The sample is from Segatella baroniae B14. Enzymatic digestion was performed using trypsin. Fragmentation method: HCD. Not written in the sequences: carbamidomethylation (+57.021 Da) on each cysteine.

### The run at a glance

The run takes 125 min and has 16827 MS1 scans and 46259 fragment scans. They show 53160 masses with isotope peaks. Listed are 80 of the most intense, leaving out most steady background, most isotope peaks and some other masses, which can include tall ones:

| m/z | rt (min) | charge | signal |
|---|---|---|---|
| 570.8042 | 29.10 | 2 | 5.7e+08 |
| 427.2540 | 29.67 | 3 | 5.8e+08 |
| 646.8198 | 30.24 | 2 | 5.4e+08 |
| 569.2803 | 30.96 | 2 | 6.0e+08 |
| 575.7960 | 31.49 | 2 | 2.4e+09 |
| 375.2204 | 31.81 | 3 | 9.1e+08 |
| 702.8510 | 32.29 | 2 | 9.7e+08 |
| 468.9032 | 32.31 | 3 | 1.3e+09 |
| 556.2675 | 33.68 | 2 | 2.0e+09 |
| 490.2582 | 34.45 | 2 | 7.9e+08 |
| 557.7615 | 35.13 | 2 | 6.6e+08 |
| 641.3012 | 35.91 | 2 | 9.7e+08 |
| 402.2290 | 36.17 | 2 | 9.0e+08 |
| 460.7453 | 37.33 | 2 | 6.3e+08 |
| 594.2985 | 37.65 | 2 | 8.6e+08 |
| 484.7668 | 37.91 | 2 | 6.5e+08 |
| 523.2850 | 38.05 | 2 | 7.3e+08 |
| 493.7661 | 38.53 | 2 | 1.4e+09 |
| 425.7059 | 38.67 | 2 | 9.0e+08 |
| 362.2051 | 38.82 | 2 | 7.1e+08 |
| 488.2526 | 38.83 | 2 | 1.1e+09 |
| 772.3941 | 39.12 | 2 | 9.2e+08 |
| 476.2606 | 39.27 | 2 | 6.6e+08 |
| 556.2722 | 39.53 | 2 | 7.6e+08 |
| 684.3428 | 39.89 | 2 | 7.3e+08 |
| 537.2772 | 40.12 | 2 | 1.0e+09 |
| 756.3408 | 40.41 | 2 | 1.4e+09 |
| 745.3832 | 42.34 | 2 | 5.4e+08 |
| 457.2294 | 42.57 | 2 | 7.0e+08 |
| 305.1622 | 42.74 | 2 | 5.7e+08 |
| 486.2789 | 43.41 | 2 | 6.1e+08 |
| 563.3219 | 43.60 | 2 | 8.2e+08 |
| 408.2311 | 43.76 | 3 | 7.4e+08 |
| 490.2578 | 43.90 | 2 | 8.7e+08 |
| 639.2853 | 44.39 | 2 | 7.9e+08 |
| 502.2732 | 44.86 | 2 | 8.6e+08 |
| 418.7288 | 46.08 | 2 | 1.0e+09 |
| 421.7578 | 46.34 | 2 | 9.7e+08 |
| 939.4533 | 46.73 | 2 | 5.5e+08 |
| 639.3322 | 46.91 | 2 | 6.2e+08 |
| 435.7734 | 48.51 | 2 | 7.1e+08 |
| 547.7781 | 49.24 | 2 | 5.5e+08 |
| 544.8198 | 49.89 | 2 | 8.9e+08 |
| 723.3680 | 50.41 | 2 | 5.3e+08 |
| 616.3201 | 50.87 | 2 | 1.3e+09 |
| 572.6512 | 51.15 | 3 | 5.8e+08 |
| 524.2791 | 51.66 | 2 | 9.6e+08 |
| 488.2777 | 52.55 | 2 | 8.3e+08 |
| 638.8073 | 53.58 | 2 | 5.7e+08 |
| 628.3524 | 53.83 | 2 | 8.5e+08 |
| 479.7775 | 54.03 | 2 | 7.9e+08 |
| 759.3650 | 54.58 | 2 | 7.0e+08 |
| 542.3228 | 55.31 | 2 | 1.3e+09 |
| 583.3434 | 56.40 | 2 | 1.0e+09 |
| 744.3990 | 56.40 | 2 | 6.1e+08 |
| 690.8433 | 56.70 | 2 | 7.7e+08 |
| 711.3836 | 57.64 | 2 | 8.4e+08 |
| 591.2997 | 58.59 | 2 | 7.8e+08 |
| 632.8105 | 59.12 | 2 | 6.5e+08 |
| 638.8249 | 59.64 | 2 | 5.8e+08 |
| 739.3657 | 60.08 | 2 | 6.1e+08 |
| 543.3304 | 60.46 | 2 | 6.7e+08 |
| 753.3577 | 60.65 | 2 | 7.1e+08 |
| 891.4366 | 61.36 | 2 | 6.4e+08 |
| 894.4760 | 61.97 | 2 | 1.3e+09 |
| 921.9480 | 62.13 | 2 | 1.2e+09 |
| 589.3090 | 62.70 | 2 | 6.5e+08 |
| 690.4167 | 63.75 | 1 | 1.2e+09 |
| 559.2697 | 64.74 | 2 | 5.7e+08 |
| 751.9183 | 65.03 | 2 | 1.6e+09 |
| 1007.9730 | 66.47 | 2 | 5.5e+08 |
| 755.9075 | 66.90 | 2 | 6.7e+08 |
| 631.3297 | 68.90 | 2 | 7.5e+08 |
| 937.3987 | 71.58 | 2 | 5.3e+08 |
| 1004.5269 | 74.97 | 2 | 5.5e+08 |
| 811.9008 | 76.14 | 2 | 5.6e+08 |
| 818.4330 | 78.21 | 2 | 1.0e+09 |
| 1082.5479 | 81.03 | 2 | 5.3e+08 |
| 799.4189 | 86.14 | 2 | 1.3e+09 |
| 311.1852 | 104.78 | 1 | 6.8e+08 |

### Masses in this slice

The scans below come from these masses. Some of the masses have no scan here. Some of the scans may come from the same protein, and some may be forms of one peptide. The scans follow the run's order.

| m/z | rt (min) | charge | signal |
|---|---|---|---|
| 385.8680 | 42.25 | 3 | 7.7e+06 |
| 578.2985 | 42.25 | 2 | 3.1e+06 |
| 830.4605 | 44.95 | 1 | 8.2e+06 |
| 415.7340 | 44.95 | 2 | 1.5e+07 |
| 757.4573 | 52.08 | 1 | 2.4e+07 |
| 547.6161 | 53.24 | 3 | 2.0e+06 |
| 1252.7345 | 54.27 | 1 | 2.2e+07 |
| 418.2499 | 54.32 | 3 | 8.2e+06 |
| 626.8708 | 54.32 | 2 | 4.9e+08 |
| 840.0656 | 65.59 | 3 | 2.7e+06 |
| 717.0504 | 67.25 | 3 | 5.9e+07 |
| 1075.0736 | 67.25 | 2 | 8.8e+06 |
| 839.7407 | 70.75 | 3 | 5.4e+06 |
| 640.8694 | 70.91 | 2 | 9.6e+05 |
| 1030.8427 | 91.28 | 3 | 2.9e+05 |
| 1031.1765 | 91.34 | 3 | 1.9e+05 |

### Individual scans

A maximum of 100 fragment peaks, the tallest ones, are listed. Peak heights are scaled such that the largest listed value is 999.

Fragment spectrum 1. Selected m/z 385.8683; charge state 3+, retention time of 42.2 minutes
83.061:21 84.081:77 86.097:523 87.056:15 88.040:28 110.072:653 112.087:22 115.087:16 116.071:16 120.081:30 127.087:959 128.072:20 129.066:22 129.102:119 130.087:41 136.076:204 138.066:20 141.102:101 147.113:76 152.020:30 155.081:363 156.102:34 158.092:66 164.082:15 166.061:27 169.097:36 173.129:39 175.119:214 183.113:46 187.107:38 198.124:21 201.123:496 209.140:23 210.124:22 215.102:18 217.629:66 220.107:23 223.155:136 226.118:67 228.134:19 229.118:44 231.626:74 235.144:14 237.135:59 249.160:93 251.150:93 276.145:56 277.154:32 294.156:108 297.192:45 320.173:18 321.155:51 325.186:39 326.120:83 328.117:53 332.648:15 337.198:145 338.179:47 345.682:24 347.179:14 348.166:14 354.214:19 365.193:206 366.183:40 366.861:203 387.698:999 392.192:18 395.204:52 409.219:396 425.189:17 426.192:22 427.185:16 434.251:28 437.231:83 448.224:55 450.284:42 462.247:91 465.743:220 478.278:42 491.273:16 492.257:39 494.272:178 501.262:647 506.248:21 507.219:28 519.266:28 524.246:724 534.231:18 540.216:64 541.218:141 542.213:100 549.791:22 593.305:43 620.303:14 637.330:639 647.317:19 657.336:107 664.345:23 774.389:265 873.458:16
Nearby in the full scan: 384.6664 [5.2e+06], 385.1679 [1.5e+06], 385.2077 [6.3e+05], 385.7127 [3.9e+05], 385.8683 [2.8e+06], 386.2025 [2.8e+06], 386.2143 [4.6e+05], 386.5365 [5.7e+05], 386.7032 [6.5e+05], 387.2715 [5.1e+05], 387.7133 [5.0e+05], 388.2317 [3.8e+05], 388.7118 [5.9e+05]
Top candidate: GPAGVHIDAYR [firm]
Source protein: Exo-1,4-beta glucosidase (PBR_0352, D8DY03, Segatella baroniae)
Peak labels:
* 86.097 = L/I immonium
* 88.040 = D immonium
* 110.072 = H immonium
* 112.087 = R-NH3 immonium
* 127.087 = a2+
* 129.066 = int. AG
* 136.076 = Y immonium
* 141.102 = int. PA-CO
* 155.081 = b2+
* 158.092 = y1-NH3+
* 169.097 = int. PA
* 175.119 = y1+
* 198.124 = a3+
* 201.123 = int. ID-CO
* 209.140 = int. VH-CO
* 223.155 = int. HI-CO
* 226.118 = b3+
* 228.134 = int. AGV
* 229.118 = int. ID
* 237.135 = int. VH
* 251.150 = int. HI
* 294.156 = int. GVH
* 320.173 = y2-H2O+
* 321.155 = y2-NH3+
* 325.186 = int. PAGV
* 338.179 = y2+
* 365.193 = int. AGVH
* 366.861 = y10+++
* 387.698 = y6++
* 392.192 = y3-NH3+
* 409.219 = y3+
* 437.231 = y7++
* 462.247 = int. PAGVH
* 465.743 = y8++
* 491.273 = a6+
* 492.257 = y9-H2O++
* 501.262 = y9++
* 507.219 = y4-NH3+
* 519.266 = b6+
* 524.246 = y4+
* 549.791 = y10++
* 620.303 = y5-NH3+
* 637.330 = y5+
* 774.389 = y6+
* 873.458 = y7+

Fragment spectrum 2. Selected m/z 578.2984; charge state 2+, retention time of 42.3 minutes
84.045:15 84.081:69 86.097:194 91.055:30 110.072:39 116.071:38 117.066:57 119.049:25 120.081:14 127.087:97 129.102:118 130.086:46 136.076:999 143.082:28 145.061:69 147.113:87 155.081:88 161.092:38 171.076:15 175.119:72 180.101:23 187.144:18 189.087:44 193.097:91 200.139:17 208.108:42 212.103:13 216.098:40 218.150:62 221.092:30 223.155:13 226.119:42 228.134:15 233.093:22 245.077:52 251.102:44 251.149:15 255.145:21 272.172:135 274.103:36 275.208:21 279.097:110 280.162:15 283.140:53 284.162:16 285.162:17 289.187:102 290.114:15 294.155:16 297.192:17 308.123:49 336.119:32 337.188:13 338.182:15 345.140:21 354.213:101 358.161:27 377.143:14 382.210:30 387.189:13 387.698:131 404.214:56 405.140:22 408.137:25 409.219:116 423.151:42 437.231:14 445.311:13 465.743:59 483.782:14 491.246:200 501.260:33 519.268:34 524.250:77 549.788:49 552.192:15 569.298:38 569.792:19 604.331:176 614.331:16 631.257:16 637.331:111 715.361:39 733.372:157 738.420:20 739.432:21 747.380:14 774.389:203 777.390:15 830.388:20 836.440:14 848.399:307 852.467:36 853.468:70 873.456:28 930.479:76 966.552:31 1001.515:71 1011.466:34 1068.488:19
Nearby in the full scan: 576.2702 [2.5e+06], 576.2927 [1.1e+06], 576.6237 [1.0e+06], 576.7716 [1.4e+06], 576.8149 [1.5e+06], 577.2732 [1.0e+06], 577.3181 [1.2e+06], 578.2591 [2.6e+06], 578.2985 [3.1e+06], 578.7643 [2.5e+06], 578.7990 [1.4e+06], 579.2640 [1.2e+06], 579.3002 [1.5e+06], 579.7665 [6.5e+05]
The same neutral mass as scan 1, in a different charge state and at about the same time. Recurring here: scan 1's y5+, y6+, y6++, y7+, y7++, y8++, y9++ and y10++.
Top candidate: GPAGVHIDAYR [firm]
Source protein: Exo-1,4-beta glucosidase (PBR_0352, D8DY03, Segatella baroniae)
Peak labels:
* 86.097 = L/I immonium
* 110.072 = H immonium
* 127.087 = a2+
* 136.076 = Y immonium
* 155.081 = b2+
* 175.119 = y1+
* 208.108 = b3-H2O+
* 223.155 = int. HI-CO
* 226.119 = b3+
* 228.134 = int. AGV
* 251.149 = int. HI
* 255.145 = a4+
* 283.140 = b4+
* 294.155 = int. GVH
* 338.182 = y2+
* 354.213 = a5+
* 382.210 = b5+
* 387.698 = y6++
* 409.219 = y3+
* 437.231 = y7++
* 465.743 = y8++
* 491.246 = b10++
* 501.260 = y9++
* 519.268 = b6+
* 524.250 = y4+
* 549.788 = y10++
* 569.298 = parent-H2O++
* 637.331 = y5+
* 747.380 = b8+
* 774.389 = y6+
* 873.456 = y7+
* 930.479 = y8+
* 1001.515 = y9+

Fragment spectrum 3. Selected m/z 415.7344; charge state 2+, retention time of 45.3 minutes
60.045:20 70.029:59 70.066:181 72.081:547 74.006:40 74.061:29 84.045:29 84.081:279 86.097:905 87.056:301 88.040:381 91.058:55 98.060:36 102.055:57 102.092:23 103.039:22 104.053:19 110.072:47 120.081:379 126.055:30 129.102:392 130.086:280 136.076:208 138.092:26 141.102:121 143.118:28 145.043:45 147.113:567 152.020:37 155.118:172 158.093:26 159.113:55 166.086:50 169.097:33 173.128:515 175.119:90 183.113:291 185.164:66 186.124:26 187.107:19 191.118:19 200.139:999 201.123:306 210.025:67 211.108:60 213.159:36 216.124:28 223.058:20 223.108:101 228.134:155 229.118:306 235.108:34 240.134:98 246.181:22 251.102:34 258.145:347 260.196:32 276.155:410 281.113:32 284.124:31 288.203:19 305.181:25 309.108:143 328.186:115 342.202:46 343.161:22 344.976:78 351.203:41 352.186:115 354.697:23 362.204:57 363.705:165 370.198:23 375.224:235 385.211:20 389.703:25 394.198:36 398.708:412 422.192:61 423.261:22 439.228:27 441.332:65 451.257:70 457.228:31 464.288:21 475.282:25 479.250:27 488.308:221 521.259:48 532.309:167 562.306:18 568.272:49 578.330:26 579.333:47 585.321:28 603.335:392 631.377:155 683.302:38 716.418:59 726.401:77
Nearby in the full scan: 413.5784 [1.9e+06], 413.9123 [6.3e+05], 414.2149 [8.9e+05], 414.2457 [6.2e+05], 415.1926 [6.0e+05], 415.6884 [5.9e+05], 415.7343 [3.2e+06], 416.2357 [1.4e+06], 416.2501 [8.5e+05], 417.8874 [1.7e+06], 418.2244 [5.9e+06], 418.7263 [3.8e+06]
Top candidate: NLDLVEK [firm]
Source protein: Exo-1,4-beta glucosidase (PBR_0352, D8DY03, Segatella baroniae)
Peak labels:
* 72.081 = V immonium
* 84.045 = E-H2O immonium
* 84.081 = K-NH3 immonium
* 86.097 = L/I immonium
* 87.056 = a1+
* 88.040 = D immonium
* 102.055 = E immonium
* 129.102 = y1-H2O+
* 130.086 = y1-NH3+
* 147.113 = y1+
* 185.164 = int. LV-CO
* 200.139 = a2+
* 201.123 = int. LD-CO
* 211.108 = b2-NH3+
* 213.159 = int. LV
* 228.134 = b2+
* 229.118 = int. LD
* 258.145 = y2-H2O+
* 276.155 = y2+
* 328.186 = int. DLV
* 342.202 = int. LDL
* 343.161 = b3+
* 375.224 = y3+
* 457.228 = int. DLVE
* 488.308 = y4+
* 585.321 = y5-H2O+
* 603.335 = y5+
* 716.418 = y6+

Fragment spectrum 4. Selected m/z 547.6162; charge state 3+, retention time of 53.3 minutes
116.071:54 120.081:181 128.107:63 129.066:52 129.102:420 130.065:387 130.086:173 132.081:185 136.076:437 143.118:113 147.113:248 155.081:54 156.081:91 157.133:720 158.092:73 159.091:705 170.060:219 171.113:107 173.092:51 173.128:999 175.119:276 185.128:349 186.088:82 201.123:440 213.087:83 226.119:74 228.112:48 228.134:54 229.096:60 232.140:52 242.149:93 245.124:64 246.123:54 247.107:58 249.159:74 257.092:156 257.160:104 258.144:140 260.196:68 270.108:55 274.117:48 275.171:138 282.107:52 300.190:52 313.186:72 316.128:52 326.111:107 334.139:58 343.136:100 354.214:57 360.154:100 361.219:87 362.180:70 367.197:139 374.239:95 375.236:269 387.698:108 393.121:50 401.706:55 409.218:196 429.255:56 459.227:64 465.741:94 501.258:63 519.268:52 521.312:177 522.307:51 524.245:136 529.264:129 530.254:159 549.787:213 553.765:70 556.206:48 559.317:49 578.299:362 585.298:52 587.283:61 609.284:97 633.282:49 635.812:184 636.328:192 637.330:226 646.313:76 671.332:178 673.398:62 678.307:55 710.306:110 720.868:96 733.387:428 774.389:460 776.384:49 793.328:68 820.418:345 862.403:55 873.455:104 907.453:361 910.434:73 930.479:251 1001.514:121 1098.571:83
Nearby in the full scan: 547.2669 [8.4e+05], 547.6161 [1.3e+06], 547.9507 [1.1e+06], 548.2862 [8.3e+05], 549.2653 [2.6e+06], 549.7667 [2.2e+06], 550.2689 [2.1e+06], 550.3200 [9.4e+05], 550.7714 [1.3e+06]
Compared with scan 1, this peptide measures about 485.24 Da heavier. The peaks in common include scan 1's y4+, y5+, y6+, y6++, y7+, y8++, y9++ and y10++.
Top candidate: TVVADGPAGVHIDAYR [firm]
Source protein: Exo-1,4-beta glucosidase (PBR_0352, D8DY03, Segatella baroniae)
Peak labels:
* 136.076 = Y immonium
* 158.092 = y1-NH3+
* 173.128 = a2+
* 175.119 = y1+
* 201.123 = b2+
* 226.119 = int. GPA
* 228.134 = int. AGV
* 270.108 = int. DGP
* 300.190 = b3+
* 387.698 = y6++
* 409.218 = y3+
* 465.741 = y8++
* 501.258 = y9++
* 524.245 = y4+
* 549.787 = y10++
* 578.299 = y11++
* 635.812 = y12++
* 637.330 = y5+
* 671.332 = y13++
* 720.868 = y14++
* 774.389 = y6+
* 873.455 = y7+
* 930.479 = y8+
* 1001.514 = y9+
* 1098.571 = y10+

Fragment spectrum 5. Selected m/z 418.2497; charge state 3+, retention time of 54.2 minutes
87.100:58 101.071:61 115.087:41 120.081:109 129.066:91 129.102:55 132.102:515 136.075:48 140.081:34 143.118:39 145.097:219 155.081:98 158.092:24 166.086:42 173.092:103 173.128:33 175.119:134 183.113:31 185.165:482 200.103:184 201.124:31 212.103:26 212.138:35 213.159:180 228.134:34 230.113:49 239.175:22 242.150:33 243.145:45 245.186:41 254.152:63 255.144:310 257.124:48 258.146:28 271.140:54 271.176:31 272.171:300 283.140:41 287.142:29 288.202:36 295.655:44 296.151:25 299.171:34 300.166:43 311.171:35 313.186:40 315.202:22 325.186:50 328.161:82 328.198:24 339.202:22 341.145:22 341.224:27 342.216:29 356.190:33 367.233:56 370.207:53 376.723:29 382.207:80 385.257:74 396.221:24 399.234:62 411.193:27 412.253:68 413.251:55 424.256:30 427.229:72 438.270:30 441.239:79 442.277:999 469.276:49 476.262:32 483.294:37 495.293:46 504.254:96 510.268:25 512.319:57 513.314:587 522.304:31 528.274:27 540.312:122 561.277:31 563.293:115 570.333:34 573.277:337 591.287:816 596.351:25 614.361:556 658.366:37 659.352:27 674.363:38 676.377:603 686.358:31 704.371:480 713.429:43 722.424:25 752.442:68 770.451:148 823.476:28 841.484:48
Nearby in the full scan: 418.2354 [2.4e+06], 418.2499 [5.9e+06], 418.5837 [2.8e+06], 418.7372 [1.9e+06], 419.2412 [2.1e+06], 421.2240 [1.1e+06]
Top candidate: LVAGAAGVTAGIPR [firm]
Source protein: Exo-1,4-beta glucosidase (PBR_0352, D8DY03, Segatella baroniae)
Peak labels:
* 101.071 = int. AG-CO
* 129.066 = int. AG
* 145.097 = int. TA-CO
* 155.081 = int. TA-H2O
* 158.092 = y1-NH3+
* 173.092 = int. TA
* 173.128 = int. VT-CO
* 175.119 = y1+
* 183.113 = int. VT-H2O
* 185.165 = a2+
* 200.103 = int. AGA
* 201.124 = int. VT
* 212.103 = int. TAG-H2O
* 213.159 = b2+
* 228.134 = int. VAG
* 230.113 = int. TAG
* 242.150 = int. AGI
* 255.144 = y2-NH3+
* 257.124 = int. GAAG
* 258.146 = int. GVT
* 271.140 = int. AGAA
* 272.171 = y2+
* 299.171 = y6-NH3++
* 339.202 = int. AGIP
* 376.723 = y8-H2O++
* 385.257 = y3+
* 412.253 = b5+
* 442.277 = y4+
* 483.294 = b6+
* 512.319 = a7+
* 513.314 = y5+
* 522.304 = b7-H2O+
* 540.312 = b7+
* 570.333 = y13++
* 596.351 = y6-H2O+
* 614.361 = y6+
* 713.429 = y7+
* 722.424 = b9-H2O+
* 752.442 = y8-H2O+
* 770.451 = y8+
* 823.476 = y9-H2O+
* 841.484 = y9+

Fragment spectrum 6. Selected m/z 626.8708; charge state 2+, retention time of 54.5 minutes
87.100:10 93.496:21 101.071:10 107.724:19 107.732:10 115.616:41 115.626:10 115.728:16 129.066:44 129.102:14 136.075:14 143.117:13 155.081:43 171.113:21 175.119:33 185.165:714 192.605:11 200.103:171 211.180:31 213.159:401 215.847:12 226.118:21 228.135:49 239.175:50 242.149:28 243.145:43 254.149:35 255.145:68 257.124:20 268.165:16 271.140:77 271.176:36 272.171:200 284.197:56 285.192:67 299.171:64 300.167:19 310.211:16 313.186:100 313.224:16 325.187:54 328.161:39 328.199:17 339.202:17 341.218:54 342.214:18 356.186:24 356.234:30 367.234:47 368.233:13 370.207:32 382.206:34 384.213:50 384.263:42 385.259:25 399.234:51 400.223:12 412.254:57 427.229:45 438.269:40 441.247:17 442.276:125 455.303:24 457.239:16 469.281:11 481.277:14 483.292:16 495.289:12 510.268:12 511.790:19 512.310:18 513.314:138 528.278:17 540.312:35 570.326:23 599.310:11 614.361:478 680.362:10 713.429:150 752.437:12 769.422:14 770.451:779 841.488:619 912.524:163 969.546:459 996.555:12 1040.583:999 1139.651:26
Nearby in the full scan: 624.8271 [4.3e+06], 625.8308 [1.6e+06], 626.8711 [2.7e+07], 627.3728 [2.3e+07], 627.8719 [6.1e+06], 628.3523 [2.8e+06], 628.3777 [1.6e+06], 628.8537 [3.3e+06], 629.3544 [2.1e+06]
Same neutral mass as scan 5, in a different charge state and at about the same time. The peaks in common include that scan's y3+, y4+, y5+, y6+, y7+, y8+, y9+ and y13++.
Top candidate: LVAGAAGVTAGIPR [firm]
Source protein: Exo-1,4-beta glucosidase (PBR_0352, D8DY03, Segatella baroniae)
Peak labels:
* 101.071 = int. AG-CO
* 129.066 = int. AG
* 143.117 = int. VA-CO
* 171.113 = int. VA
* 175.119 = y1+
* 185.165 = a2+
* 200.103 = int. AGA
* 213.159 = b2+
* 228.135 = int. VAG
* 242.149 = int. AGI
* 255.145 = y2-NH3+
* 257.124 = int. GAAG
* 268.165 = int. GIP
* 271.140 = int. AGAA
* 272.171 = y2+
* 284.197 = b3+
* 299.171 = int. VAGA
* 313.224 = a4+
* 339.202 = int. AGIP
* 341.218 = b4+
* 368.233 = y3-NH3+
* 384.263 = a5+
* 385.259 = y3+
* 412.254 = b5+
* 442.276 = y4+
* 483.292 = b6+
* 511.790 = y12-H2O++
* 513.314 = y5+
* 540.312 = b7+
* 570.326 = y13++
* 614.361 = y6+
* 713.429 = y7+
* 752.437 = y8-H2O+
* 770.451 = y8+
* 841.488 = y9+
* 912.524 = y10+
* 969.546 = y11+
* 1040.583 = y12+
* 1139.651 = y13+

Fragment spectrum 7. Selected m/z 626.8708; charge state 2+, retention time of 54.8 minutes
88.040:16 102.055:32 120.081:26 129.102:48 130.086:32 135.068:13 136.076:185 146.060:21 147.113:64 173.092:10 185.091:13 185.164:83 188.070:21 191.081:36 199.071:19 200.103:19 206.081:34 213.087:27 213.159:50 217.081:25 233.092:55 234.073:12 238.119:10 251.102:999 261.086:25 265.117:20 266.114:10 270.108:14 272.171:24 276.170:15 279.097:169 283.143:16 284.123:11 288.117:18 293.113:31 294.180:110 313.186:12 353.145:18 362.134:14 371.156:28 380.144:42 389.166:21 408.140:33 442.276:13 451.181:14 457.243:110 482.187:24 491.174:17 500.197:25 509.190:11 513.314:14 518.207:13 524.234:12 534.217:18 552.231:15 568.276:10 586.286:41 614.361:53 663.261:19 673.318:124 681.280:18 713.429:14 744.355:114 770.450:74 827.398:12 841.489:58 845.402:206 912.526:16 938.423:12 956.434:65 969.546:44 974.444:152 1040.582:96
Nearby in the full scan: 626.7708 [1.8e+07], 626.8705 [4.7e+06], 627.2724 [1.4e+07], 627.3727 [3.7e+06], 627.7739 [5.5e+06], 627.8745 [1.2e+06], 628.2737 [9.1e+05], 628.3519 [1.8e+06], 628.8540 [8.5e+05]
The same precursor as scan 6 and at about the same time. Recurring here: that scan's y5+, y6+, y7+, y8+, y9+, y10+, y11+ and y12+.
Top candidate: LVAGAAGVTAGIPR [good]
Source protein: Exo-1,4-beta glucosidase (PBR_0352, D8DY03, Segatella baroniae)
Peak labels:
* 185.164 = a2+
* 213.159 = b2+
* 272.171 = y2+
* 442.276 = y4+
* 513.314 = y5+
* 614.361 = y6+
* 713.429 = y7+
* 770.450 = y8+
* 841.489 = y9+
* 912.526 = y10+
* 969.546 = y11+
* 1040.582 = y12+
Likely also present: DYETASEYFK/2 at m/z 626.77, with y1+ 147.113, b2+ 279.097, y2+ 294.180, b3+ 408.140, y3+ 457.243, b4+ 509.190, y4+ 586.286, y5+ 673.318, y6+ 744.355, y7+ 845.402, y8+ 974.444

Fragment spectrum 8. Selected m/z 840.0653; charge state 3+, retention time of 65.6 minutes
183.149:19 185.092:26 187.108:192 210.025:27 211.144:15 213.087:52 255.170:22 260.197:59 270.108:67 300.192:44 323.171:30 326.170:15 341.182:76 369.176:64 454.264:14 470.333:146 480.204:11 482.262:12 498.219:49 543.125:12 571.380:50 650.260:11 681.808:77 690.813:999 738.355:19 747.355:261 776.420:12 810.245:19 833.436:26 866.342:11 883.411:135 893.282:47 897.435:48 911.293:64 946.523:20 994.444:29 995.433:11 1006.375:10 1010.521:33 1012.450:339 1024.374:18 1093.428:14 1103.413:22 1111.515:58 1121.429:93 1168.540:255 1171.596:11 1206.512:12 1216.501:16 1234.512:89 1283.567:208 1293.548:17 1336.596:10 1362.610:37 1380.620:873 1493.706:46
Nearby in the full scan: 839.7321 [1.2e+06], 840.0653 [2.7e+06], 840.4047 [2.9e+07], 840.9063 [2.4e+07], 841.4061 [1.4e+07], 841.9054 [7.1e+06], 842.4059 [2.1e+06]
Top candidate: AIGNETLEYGCDAILGPGM(ox)NLHR selected as M+1 [tentative] or AIGNETLEYGCDAILGP(ox)GMNLHR selected as M+1 [speculative]
Localization is not certain.
Source protein: Exo-1,4-beta glucosidase (PBR_0352, D8DY03, Segatella baroniae), if the peptide is right
Peak labels (top candidate):
* 776.420 = y7-CH4SO+
* 833.436 = y8-CH4SO+
* 897.435 = y8+
* 946.523 = y9-CH4SO+
* 1010.521 = y9+

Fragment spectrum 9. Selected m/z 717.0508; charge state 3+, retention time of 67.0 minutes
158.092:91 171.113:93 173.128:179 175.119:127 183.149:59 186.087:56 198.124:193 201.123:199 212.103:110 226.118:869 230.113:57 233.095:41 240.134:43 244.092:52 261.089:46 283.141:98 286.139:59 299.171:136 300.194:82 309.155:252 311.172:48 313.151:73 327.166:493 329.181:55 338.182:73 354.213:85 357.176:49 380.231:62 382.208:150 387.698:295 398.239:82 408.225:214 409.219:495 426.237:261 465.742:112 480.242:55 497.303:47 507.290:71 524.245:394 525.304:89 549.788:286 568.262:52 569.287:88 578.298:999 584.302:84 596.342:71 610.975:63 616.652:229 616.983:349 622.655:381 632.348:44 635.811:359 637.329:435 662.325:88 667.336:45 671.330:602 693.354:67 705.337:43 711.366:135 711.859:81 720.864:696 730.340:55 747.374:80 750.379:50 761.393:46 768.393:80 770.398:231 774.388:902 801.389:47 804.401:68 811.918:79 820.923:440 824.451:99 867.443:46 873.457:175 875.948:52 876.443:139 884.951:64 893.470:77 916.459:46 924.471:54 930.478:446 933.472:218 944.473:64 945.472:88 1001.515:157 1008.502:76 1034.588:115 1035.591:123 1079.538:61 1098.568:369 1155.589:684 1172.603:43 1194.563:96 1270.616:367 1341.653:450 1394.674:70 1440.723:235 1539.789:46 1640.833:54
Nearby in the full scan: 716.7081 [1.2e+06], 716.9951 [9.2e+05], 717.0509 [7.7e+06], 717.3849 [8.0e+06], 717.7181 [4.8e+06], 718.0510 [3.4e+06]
Against scan 4, the neutral mass is about 508.30 Da heavier. Recurring here: that scan's y8++, y9+, y10+, y10++, y11++, y12++, y13++ and y14++.
Top candidate: LGIPQTVVADGPAGVHIDAYR [firm]
Source protein: Exo-1,4-beta glucosidase (PBR_0352, D8DY03, Segatella baroniae)
Peak labels:
* 158.092 = y1-NH3+
* 171.113 = b2+
* 173.128 = int. TV-CO
* 175.119 = y1+
* 198.124 = int. PQ-CO
* 201.123 = int. TV
* 212.103 = int. QT-H2O
* 226.118 = int. PQ
* 230.113 = int. QT
* 244.092 = int. ADG
* 283.141 = int. GPAG
* 286.139 = int. VAD
* 300.194 = int. TVV
* 309.155 = int. PQT-H2O
* 311.172 = int. QTV-H2O
* 327.166 = int. PQT
* 329.181 = int. QTV
* 338.182 = y2+
* 387.698 = y6++
* 409.219 = y3+
* 426.237 = int. PQTV
* 465.742 = y8++
* 524.245 = y4+
* 525.304 = int. PQTVV
* 549.788 = y10++
* 569.287 = y11-H2O++
* 578.298 = y11++
* 596.342 = int. PQTVVA
* 622.655 = y18+++
* 635.811 = y12++
* 637.329 = y5+
* 662.325 = y13-H2O++
* 671.330 = y13++
* 711.859 = y14-H2O++
* 720.864 = y14++
* 761.393 = y15-H2O++
* 770.398 = y15++
* 774.388 = y6+
* 811.918 = y16-H2O++
* 820.923 = y16++
* 873.457 = y7+
* 875.948 = y17-H2O++
* 876.443 = y17-NH3++
* 884.951 = y17++
* 924.471 = y18-H2O++
* 930.478 = y8+
* 933.472 = y18++
* 1001.515 = y9+
* 1098.568 = y10+
* 1155.589 = y11+
* 1270.616 = y12+
* 1341.653 = y13+
* 1440.723 = y14+
* 1539.789 = y15+
* 1640.833 = y16+

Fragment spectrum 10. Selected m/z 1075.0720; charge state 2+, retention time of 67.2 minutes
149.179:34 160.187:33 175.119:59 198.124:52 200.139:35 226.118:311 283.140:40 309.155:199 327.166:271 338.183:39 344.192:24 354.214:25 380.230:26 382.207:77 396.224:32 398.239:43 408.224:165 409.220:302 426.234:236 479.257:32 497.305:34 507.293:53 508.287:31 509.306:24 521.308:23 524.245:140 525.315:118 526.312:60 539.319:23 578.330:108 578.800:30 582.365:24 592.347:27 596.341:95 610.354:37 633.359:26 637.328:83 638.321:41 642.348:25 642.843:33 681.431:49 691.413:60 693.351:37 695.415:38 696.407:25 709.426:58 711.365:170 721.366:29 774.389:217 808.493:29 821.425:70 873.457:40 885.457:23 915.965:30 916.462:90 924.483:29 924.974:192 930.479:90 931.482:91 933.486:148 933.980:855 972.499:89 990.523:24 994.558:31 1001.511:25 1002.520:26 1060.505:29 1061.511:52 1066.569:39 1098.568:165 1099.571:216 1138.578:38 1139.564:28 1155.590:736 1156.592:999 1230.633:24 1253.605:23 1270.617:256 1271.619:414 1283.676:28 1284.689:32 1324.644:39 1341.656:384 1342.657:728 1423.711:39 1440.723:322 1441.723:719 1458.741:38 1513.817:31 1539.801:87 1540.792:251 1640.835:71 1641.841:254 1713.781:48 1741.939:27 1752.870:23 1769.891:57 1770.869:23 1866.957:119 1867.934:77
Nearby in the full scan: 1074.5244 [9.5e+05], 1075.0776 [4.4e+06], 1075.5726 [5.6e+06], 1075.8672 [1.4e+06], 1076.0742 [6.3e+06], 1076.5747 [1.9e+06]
Same neutral mass as scan 9, in a different charge state and at about the same time. The peaks in common include that scan's y10+, y11+, y12+, y13+, y14+, y15+, y16+ and y18++.
Top candidate: LGIPQTVVADGPAGVHIDAYR [firm]
Source protein: Exo-1,4-beta glucosidase (PBR_0352, D8DY03, Segatella baroniae)
Peak labels:
* 175.119 = y1+
* 226.118 = int. GPA
* 283.140 = int. GPAG
* 309.155 = int. PQT-H2O
* 327.166 = int. PQT
* 338.183 = y2+
* 396.224 = int. GIPQ
* 409.220 = y3+
* 426.234 = int. PQTV
* 509.306 = b5+
* 524.245 = y4+
* 592.347 = b6-H2O+
* 596.341 = int. PQTVVA
* 610.354 = b6+
* 637.328 = y5+
* 681.431 = a7+
* 691.413 = b7-H2O+
* 709.426 = b7+
* 774.389 = y6+
* 808.493 = b8+
* 873.457 = y7+
* 924.483 = y18-H2O++
* 924.974 = y18-NH3++
* 930.479 = y8+
* 931.482 = y8+ iso1
* 933.486 = y18++
* 994.558 = b10+
* 1001.511 = y9+
* 1002.520 = y9+ iso1
* 1066.569 = parent-NH3++
* 1098.568 = y10+
* 1099.571 = y10+ iso1
* 1155.590 = y11+
* 1156.592 = y11+ iso1
* 1270.617 = y12+
* 1341.656 = y13+
* 1423.711 = y14-NH3+
* 1440.723 = y14+
* 1539.801 = y15+
* 1640.835 = y16+

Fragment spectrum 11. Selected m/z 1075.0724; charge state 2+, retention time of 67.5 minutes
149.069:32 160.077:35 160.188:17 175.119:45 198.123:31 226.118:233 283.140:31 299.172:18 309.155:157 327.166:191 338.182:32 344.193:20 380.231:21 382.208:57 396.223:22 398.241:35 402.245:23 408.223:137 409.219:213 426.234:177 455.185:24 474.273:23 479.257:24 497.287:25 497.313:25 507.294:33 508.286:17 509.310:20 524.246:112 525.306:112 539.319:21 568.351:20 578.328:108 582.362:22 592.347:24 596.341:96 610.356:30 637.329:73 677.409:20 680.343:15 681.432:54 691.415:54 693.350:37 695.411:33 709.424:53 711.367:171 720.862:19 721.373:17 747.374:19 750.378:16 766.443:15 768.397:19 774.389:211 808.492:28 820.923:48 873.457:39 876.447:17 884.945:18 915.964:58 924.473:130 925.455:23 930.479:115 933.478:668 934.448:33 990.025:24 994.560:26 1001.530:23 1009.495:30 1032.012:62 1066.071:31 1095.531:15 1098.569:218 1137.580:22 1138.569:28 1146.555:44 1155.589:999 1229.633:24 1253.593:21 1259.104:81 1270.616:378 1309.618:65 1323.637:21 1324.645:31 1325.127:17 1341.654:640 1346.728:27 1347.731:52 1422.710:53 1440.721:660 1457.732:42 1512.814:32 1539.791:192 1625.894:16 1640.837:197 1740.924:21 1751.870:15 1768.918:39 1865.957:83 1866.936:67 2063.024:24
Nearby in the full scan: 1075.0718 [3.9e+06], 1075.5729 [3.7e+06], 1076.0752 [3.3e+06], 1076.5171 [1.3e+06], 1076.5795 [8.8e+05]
Same neutral mass as scan 9, in a different charge state. Shared peaks include scan 9's y13+, y14+, y14++, y15+, y16+, y16++, y17++ and y18++.
Top candidate: LGIPQTVVADGPAGVHIDAYR [firm]
Source protein: Exo-1,4-beta glucosidase (PBR_0352, D8DY03, Segatella baroniae)
Peak labels:
* 175.119 = y1+
* 198.123 = int. PQ-CO
* 226.118 = int. PQ
* 283.140 = int. GPAG
* 309.155 = int. PQT-H2O
* 327.166 = int. PQT
* 338.182 = y2+
* 396.223 = int. GIPQ
* 409.219 = y3+
* 426.234 = int. PQTV
* 509.310 = b5+
* 524.246 = y4+
* 525.306 = int. PQTVV
* 582.362 = a6+
* 592.347 = b6-H2O+
* 596.341 = int. PQTVVA
* 610.356 = b6+
* 637.329 = y5+
* 681.432 = a7+
* 691.415 = b7-H2O+
* 709.424 = b7+
* 720.862 = y14++
* 774.389 = y6+
* 808.492 = b8+
* 820.923 = y16++
* 873.457 = y7+
* 876.447 = y17-NH3++
* 884.945 = y17++
* 924.473 = y18-H2O++
* 930.479 = y8+
* 933.478 = y18++
* 990.025 = y19++
* 994.560 = b10+
* 1066.071 = parent-H2O++
* 1098.569 = y10+
* 1137.580 = y11-H2O+
* 1138.569 = y11-NH3+
* 1155.589 = y11+
* 1253.593 = y12-NH3+
* 1270.616 = y12+
* 1323.637 = y13-H2O+
* 1324.645 = y13-H2O+ iso1
* 1341.654 = y13+
* 1422.710 = y14-H2O+
* 1440.721 = y14+
* 1512.814 = b16+
* 1539.791 = y15+
* 1625.894 = b17+
* 1640.837 = y16+
* 1740.924 = b18+
* 1751.870 = y17-NH3+
* 1865.957 = y18+

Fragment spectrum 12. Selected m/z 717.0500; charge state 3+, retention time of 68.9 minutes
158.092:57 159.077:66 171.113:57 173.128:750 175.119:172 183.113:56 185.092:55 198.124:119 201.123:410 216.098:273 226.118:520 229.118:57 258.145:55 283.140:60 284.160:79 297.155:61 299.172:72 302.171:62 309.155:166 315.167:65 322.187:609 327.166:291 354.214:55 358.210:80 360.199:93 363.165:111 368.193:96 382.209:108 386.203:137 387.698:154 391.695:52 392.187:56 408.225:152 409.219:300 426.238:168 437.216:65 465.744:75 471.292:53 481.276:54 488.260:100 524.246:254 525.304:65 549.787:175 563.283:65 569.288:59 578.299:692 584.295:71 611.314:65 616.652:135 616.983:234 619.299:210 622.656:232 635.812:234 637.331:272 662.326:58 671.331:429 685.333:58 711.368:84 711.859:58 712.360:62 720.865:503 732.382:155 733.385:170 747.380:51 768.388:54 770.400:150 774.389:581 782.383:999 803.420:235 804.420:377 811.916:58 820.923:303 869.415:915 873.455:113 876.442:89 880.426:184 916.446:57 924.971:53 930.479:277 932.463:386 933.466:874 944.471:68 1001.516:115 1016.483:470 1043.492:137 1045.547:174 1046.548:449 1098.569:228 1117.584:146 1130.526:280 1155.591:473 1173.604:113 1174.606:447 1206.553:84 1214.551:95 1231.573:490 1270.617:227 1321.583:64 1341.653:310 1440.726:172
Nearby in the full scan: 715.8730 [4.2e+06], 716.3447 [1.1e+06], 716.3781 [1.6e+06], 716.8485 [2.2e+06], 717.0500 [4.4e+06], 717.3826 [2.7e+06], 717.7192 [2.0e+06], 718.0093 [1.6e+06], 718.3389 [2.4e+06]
Same neutral mass as scan 10, at another charge, but 2 min later. Shared peaks include scan 10's y7+, y8+, y9+, y10+, y11+, y12+, y13+ and y14+.
Top candidate: LGIPQTVVADGPAGVHIDAYR [firm]
Source protein: Exo-1,4-beta glucosidase (PBR_0352, D8DY03, Segatella baroniae)
Peak labels:
* 158.092 = y1-NH3+
* 171.113 = b2+
* 175.119 = y1+
* 226.118 = int. GPA
* 283.140 = int. GPAG
* 309.155 = int. PQT-H2O
* 327.166 = int. PQT
* 387.698 = y6++
* 409.219 = y3+
* 426.238 = int. PQTV
* 437.216 = int. HIDA
* 465.744 = y8++
* 524.246 = y4+
* 525.304 = int. PQTVV
* 549.787 = y10++
* 569.288 = y11-H2O++
* 578.299 = y11++
* 622.656 = y18+++
* 635.812 = y12++
* 637.331 = y5+
* 662.326 = y13-H2O++
* 671.331 = y13++
* 711.859 = y14-H2O++
* 712.360 = y14-H2O++ iso1
* 720.865 = y14++
* 770.400 = y15++
* 774.389 = y6+
* 811.916 = y16-H2O++
* 820.923 = y16++
* 873.455 = y7+
* 876.442 = y17-NH3++
* 924.971 = y18-NH3++
* 930.479 = y8+
* 1001.516 = y9+
* 1098.569 = y10+
* 1155.591 = y11+
* 1270.617 = y12+
* 1341.653 = y13+
* 1440.726 = y14+
Likely also present: TGVGAIEAIMQGQR/2 at m/z 715.87, with b2+ 159.077, b3+ 258.145, b4+ 315.167, y3+ 360.199, b5+ 386.203, y4+ 488.260, y5+ 619.299, y6+ 732.382, y7+ 803.420, y8+ 932.463, y9+ 1045.547, y11+ 1173.604

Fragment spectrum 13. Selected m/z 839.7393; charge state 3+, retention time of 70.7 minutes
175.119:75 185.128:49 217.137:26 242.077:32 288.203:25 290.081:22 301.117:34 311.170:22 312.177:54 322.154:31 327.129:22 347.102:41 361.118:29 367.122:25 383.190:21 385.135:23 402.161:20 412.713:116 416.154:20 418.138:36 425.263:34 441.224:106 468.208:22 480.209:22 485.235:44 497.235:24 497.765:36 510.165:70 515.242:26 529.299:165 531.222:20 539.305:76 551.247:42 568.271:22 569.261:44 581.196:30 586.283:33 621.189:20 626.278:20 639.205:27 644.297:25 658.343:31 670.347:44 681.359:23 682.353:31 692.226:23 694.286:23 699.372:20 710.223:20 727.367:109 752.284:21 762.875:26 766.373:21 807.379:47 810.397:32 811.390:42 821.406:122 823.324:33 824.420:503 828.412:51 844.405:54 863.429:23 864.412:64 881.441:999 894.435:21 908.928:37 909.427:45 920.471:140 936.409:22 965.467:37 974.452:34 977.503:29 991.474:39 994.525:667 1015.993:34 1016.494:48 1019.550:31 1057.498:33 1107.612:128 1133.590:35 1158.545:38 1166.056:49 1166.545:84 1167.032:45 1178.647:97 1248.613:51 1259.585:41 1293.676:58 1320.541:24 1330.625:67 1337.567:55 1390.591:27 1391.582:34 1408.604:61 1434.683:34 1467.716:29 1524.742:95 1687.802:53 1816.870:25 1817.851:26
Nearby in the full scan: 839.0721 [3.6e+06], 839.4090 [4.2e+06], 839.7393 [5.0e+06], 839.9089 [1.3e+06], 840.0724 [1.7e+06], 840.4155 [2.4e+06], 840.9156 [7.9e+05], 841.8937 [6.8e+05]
Top candidate: AIGNETLEYGCDAILGP(ox)GMNLHR [fair] or AIGNETLEYGCDAILGPGM(ox)NLHR [speculative]
Localization is not certain.
Source protein: Exo-1,4-beta glucosidase (PBR_0352, D8DY03, Segatella baroniae)
Peak labels (top candidate):
* 175.119 = y1+
* 185.128 = b2+
* 312.177 = y2+
* 425.263 = y3+
* 468.208 = b5-NH3+
* 485.235 = b5+
* 539.305 = y4+
* 568.271 = b6-H2O+
* 569.261 = b6-NH3+
* 586.283 = b6+
* 670.347 = y5+
* 681.359 = b7-H2O+
* 699.372 = b7+
* 727.367 = y6+
* 810.397 = b8-H2O+
* 811.390 = b8-NH3+
* 828.412 = b8+
* 974.452 = b9-NH3+
* 991.474 = b9+
* 1167.032 = y21++
Likely also present: LMWDNVVYEPGEVK/2 at m/z 839.91, with y5+ 529.299, y6+ 658.343, y7+ 821.406, y8+ 920.471, y10+ 1133.590, y11+ 1248.613, y12+ 1434.683

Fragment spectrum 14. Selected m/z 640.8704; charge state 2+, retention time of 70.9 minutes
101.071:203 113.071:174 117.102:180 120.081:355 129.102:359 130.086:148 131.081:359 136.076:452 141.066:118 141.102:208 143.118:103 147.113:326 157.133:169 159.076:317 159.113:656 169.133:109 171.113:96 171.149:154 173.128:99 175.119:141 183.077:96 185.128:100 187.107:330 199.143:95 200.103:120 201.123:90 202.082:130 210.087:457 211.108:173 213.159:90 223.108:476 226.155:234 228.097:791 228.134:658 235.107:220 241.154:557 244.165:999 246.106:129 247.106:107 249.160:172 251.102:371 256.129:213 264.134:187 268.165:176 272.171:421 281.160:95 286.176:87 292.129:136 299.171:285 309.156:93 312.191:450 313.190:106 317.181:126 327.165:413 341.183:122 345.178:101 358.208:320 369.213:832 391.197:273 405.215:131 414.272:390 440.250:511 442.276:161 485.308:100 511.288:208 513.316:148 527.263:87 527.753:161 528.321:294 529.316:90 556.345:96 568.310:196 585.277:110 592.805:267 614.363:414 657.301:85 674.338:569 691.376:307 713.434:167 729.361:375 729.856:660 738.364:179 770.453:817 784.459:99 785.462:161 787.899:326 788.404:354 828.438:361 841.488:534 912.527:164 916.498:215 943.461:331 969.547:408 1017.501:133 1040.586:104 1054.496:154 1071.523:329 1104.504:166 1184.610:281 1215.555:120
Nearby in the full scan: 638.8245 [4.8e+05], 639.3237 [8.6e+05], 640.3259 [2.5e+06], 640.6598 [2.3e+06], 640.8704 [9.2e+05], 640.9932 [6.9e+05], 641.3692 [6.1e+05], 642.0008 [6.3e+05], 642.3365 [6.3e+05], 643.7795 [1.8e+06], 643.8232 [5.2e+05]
Against scan 5, the neutral mass is about 28.00 Da heavier. Recurring here: that scan's y1+, y2+, y4+, y5+, y6+, y7+, y8+ and y9+. Shifted by that mass: scan 5's b2+ to 241.154, b5+ to 440.250, b6+ to 511.288, b7+ to 568.310.
Top candidate: (fo)-LVAGAAGVTAGIPR [good]
Source protein: Exo-1,4-beta glucosidase (PBR_0352, D8DY03, Segatella baroniae)
Peak labels:
* 175.119 = y1+
* 200.103 = int. AGA
* 213.159 = a2+
* 228.134 = int. VAG
* 241.154 = b2+
* 268.165 = int. GIP
* 272.171 = y2+
* 299.171 = int. VAGA
* 312.191 = b3+
* 369.213 = b4+
* 440.250 = b5+
* 442.276 = y4+
* 511.288 = b6+
* 513.316 = y5+
* 568.310 = b7+
* 614.363 = y6+
* 713.434 = y7+
* 770.453 = y8+
* 841.488 = y9+
* 912.527 = y10+
* 969.547 = y11+
* 1040.586 = y12+

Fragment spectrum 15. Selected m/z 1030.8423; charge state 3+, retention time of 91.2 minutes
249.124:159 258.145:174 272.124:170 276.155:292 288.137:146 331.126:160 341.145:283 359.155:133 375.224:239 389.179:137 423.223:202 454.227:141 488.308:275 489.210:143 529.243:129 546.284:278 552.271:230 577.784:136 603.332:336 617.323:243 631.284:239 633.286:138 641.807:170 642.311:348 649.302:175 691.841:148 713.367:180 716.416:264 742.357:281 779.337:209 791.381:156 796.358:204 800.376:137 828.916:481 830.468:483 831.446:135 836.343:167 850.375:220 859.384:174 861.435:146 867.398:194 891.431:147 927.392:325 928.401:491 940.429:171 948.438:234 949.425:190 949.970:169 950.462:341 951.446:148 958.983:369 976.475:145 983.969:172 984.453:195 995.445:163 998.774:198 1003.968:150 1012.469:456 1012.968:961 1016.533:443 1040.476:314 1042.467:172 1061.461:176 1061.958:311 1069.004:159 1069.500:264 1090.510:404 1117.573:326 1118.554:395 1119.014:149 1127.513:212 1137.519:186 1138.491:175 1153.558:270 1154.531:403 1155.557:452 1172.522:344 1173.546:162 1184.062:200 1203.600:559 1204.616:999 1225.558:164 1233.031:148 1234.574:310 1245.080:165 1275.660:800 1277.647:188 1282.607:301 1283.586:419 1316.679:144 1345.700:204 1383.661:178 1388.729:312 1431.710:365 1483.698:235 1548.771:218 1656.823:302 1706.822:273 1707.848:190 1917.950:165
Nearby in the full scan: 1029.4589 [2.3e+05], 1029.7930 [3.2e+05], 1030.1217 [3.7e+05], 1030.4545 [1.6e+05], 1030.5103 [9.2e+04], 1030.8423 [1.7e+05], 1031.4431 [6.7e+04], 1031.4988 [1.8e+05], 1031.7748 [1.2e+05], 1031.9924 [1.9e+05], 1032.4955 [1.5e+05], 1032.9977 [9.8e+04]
Top candidate: GTNQTFFATGFPIGTCLASTWNLDLVEK selected as M+2 [firm]
Source protein: Exo-1,4-beta glucosidase (PBR_0352, D8DY03, Segatella baroniae)
Peak labels:
* 258.145 = y2-H2O+
* 276.155 = y2+
* 375.224 = y3+
* 488.308 = y4+
* 489.210 = int. STWN
* 529.243 = int. PIGTC
* 603.332 = y5+
* 631.284 = b6-H2O+
* 649.302 = b6+
* 716.416 = y6+
* 779.337 = b7-NH3+
* 796.358 = b7+
* 830.468 = y7+
* 850.375 = b8-NH3+
* 867.398 = b8+
* 949.970 = y17-H2O++
* 950.462 = y17-NH3++
* 958.983 = y17++
* 1016.533 = y8+
* 1117.573 = y9+
* 1154.531 = b11-H2O+
* 1172.522 = b11+
* 1204.616 = y10+
* 1275.660 = y11+
* 1388.729 = y12+
* 1548.771 = y13+
* 1706.822 = y15+

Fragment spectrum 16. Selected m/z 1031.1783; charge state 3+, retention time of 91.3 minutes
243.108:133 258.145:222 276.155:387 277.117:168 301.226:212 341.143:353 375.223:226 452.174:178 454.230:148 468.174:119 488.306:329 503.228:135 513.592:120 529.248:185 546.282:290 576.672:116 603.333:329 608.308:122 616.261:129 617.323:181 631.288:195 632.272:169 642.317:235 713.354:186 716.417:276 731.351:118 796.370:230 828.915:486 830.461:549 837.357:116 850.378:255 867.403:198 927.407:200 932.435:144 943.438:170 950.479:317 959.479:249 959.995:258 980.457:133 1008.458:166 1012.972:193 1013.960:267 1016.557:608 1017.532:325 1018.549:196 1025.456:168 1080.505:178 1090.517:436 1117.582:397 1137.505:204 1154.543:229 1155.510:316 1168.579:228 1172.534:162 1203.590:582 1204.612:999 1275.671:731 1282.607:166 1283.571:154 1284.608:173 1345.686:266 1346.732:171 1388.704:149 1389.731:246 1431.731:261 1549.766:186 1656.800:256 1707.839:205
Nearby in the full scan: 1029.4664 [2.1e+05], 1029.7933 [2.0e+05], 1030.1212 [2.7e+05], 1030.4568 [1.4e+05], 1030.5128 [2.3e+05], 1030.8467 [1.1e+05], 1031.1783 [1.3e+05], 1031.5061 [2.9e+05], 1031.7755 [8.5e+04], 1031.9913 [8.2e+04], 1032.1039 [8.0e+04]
Top candidate: GTNQTFFATGFPIGTCLASTWNLDLVEK selected as M+3 [firm]
Source protein: Exo-1,4-beta glucosidase (PBR_0352, D8DY03, Segatella baroniae)
Peak labels:
* 243.108 = int. NQ
* 258.145 = y2-H2O+
* 276.155 = y2+
* 375.223 = y3+
* 488.306 = y4+
* 603.333 = y5+
* 631.288 = b6-H2O+
* 632.272 = b6-NH3+
* 716.417 = y6+
* 796.370 = b7+
* 830.461 = y7+
* 850.378 = b8-NH3+
* 867.403 = b8+
* 950.479 = y17-NH3++
* 1025.456 = b10+
* 1117.582 = y9+
* 1154.543 = b11-H2O+
* 1155.510 = b11-NH3+
* 1172.534 = b11+
* 1204.612 = y10+
* 1275.671 = y11+

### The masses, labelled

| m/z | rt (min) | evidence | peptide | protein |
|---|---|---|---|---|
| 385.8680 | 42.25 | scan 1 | GPAGVHIDAYR | Exo-1,4-beta glucosidase (D8DY03) |
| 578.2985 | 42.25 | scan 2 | GPAGVHIDAYR | Exo-1,4-beta glucosidase (D8DY03) |
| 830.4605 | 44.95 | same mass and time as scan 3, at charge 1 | NLDLVEK | Exo-1,4-beta glucosidase (D8DY03) |
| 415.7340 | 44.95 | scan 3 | NLDLVEK | Exo-1,4-beta glucosidase (D8DY03) |
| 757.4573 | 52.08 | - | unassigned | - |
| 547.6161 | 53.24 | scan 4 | TVVADGPAGVHIDAYR | Exo-1,4-beta glucosidase (D8DY03) |
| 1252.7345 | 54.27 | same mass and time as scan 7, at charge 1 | LVAGAAGVTAGIPR | Exo-1,4-beta glucosidase (D8DY03) |
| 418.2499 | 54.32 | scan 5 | LVAGAAGVTAGIPR | Exo-1,4-beta glucosidase (D8DY03) |
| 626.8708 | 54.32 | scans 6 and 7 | LVAGAAGVTAGIPR | Exo-1,4-beta glucosidase (D8DY03) |
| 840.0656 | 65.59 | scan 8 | AIGNETLEYGCDAILGPGM(ox)NLHR selected as M+1 (only a guess) | Exo-1,4-beta glucosidase (D8DY03), if the peptide is right |
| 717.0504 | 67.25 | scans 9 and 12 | LGIPQTVVADGPAGVHIDAYR | Exo-1,4-beta glucosidase (D8DY03) |
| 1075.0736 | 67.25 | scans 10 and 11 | LGIPQTVVADGPAGVHIDAYR | Exo-1,4-beta glucosidase (D8DY03) |
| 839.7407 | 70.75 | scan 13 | AIGNETLEYGCDAILGP(ox)GMNLHR (site uncertain) | Exo-1,4-beta glucosidase (D8DY03) |
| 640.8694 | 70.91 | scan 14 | (fo)-LVAGAAGVTAGIPR | Exo-1,4-beta glucosidase (D8DY03) |
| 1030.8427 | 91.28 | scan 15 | GTNQTFFATGFPIGTCLASTWNLDLVEK selected as M+2 | Exo-1,4-beta glucosidase (D8DY03) |
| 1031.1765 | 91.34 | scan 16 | GTNQTFFATGFPIGTCLASTWNLDLVEK selected as M+3 | Exo-1,4-beta glucosidase (D8DY03) |

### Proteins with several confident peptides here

- Scans 1, 2, 3, 4, 5, 6, 7, 9, 10, 11, 12, 13, 14, 15 and 16: 7 peptides of Exo-1,4-beta glucosidase (PBR_0352, D8DY03, Segatella baroniae). These scans cover residues 67-101, 103-130 and 134-156 of its 785 residues. Scan 8 may belong here too.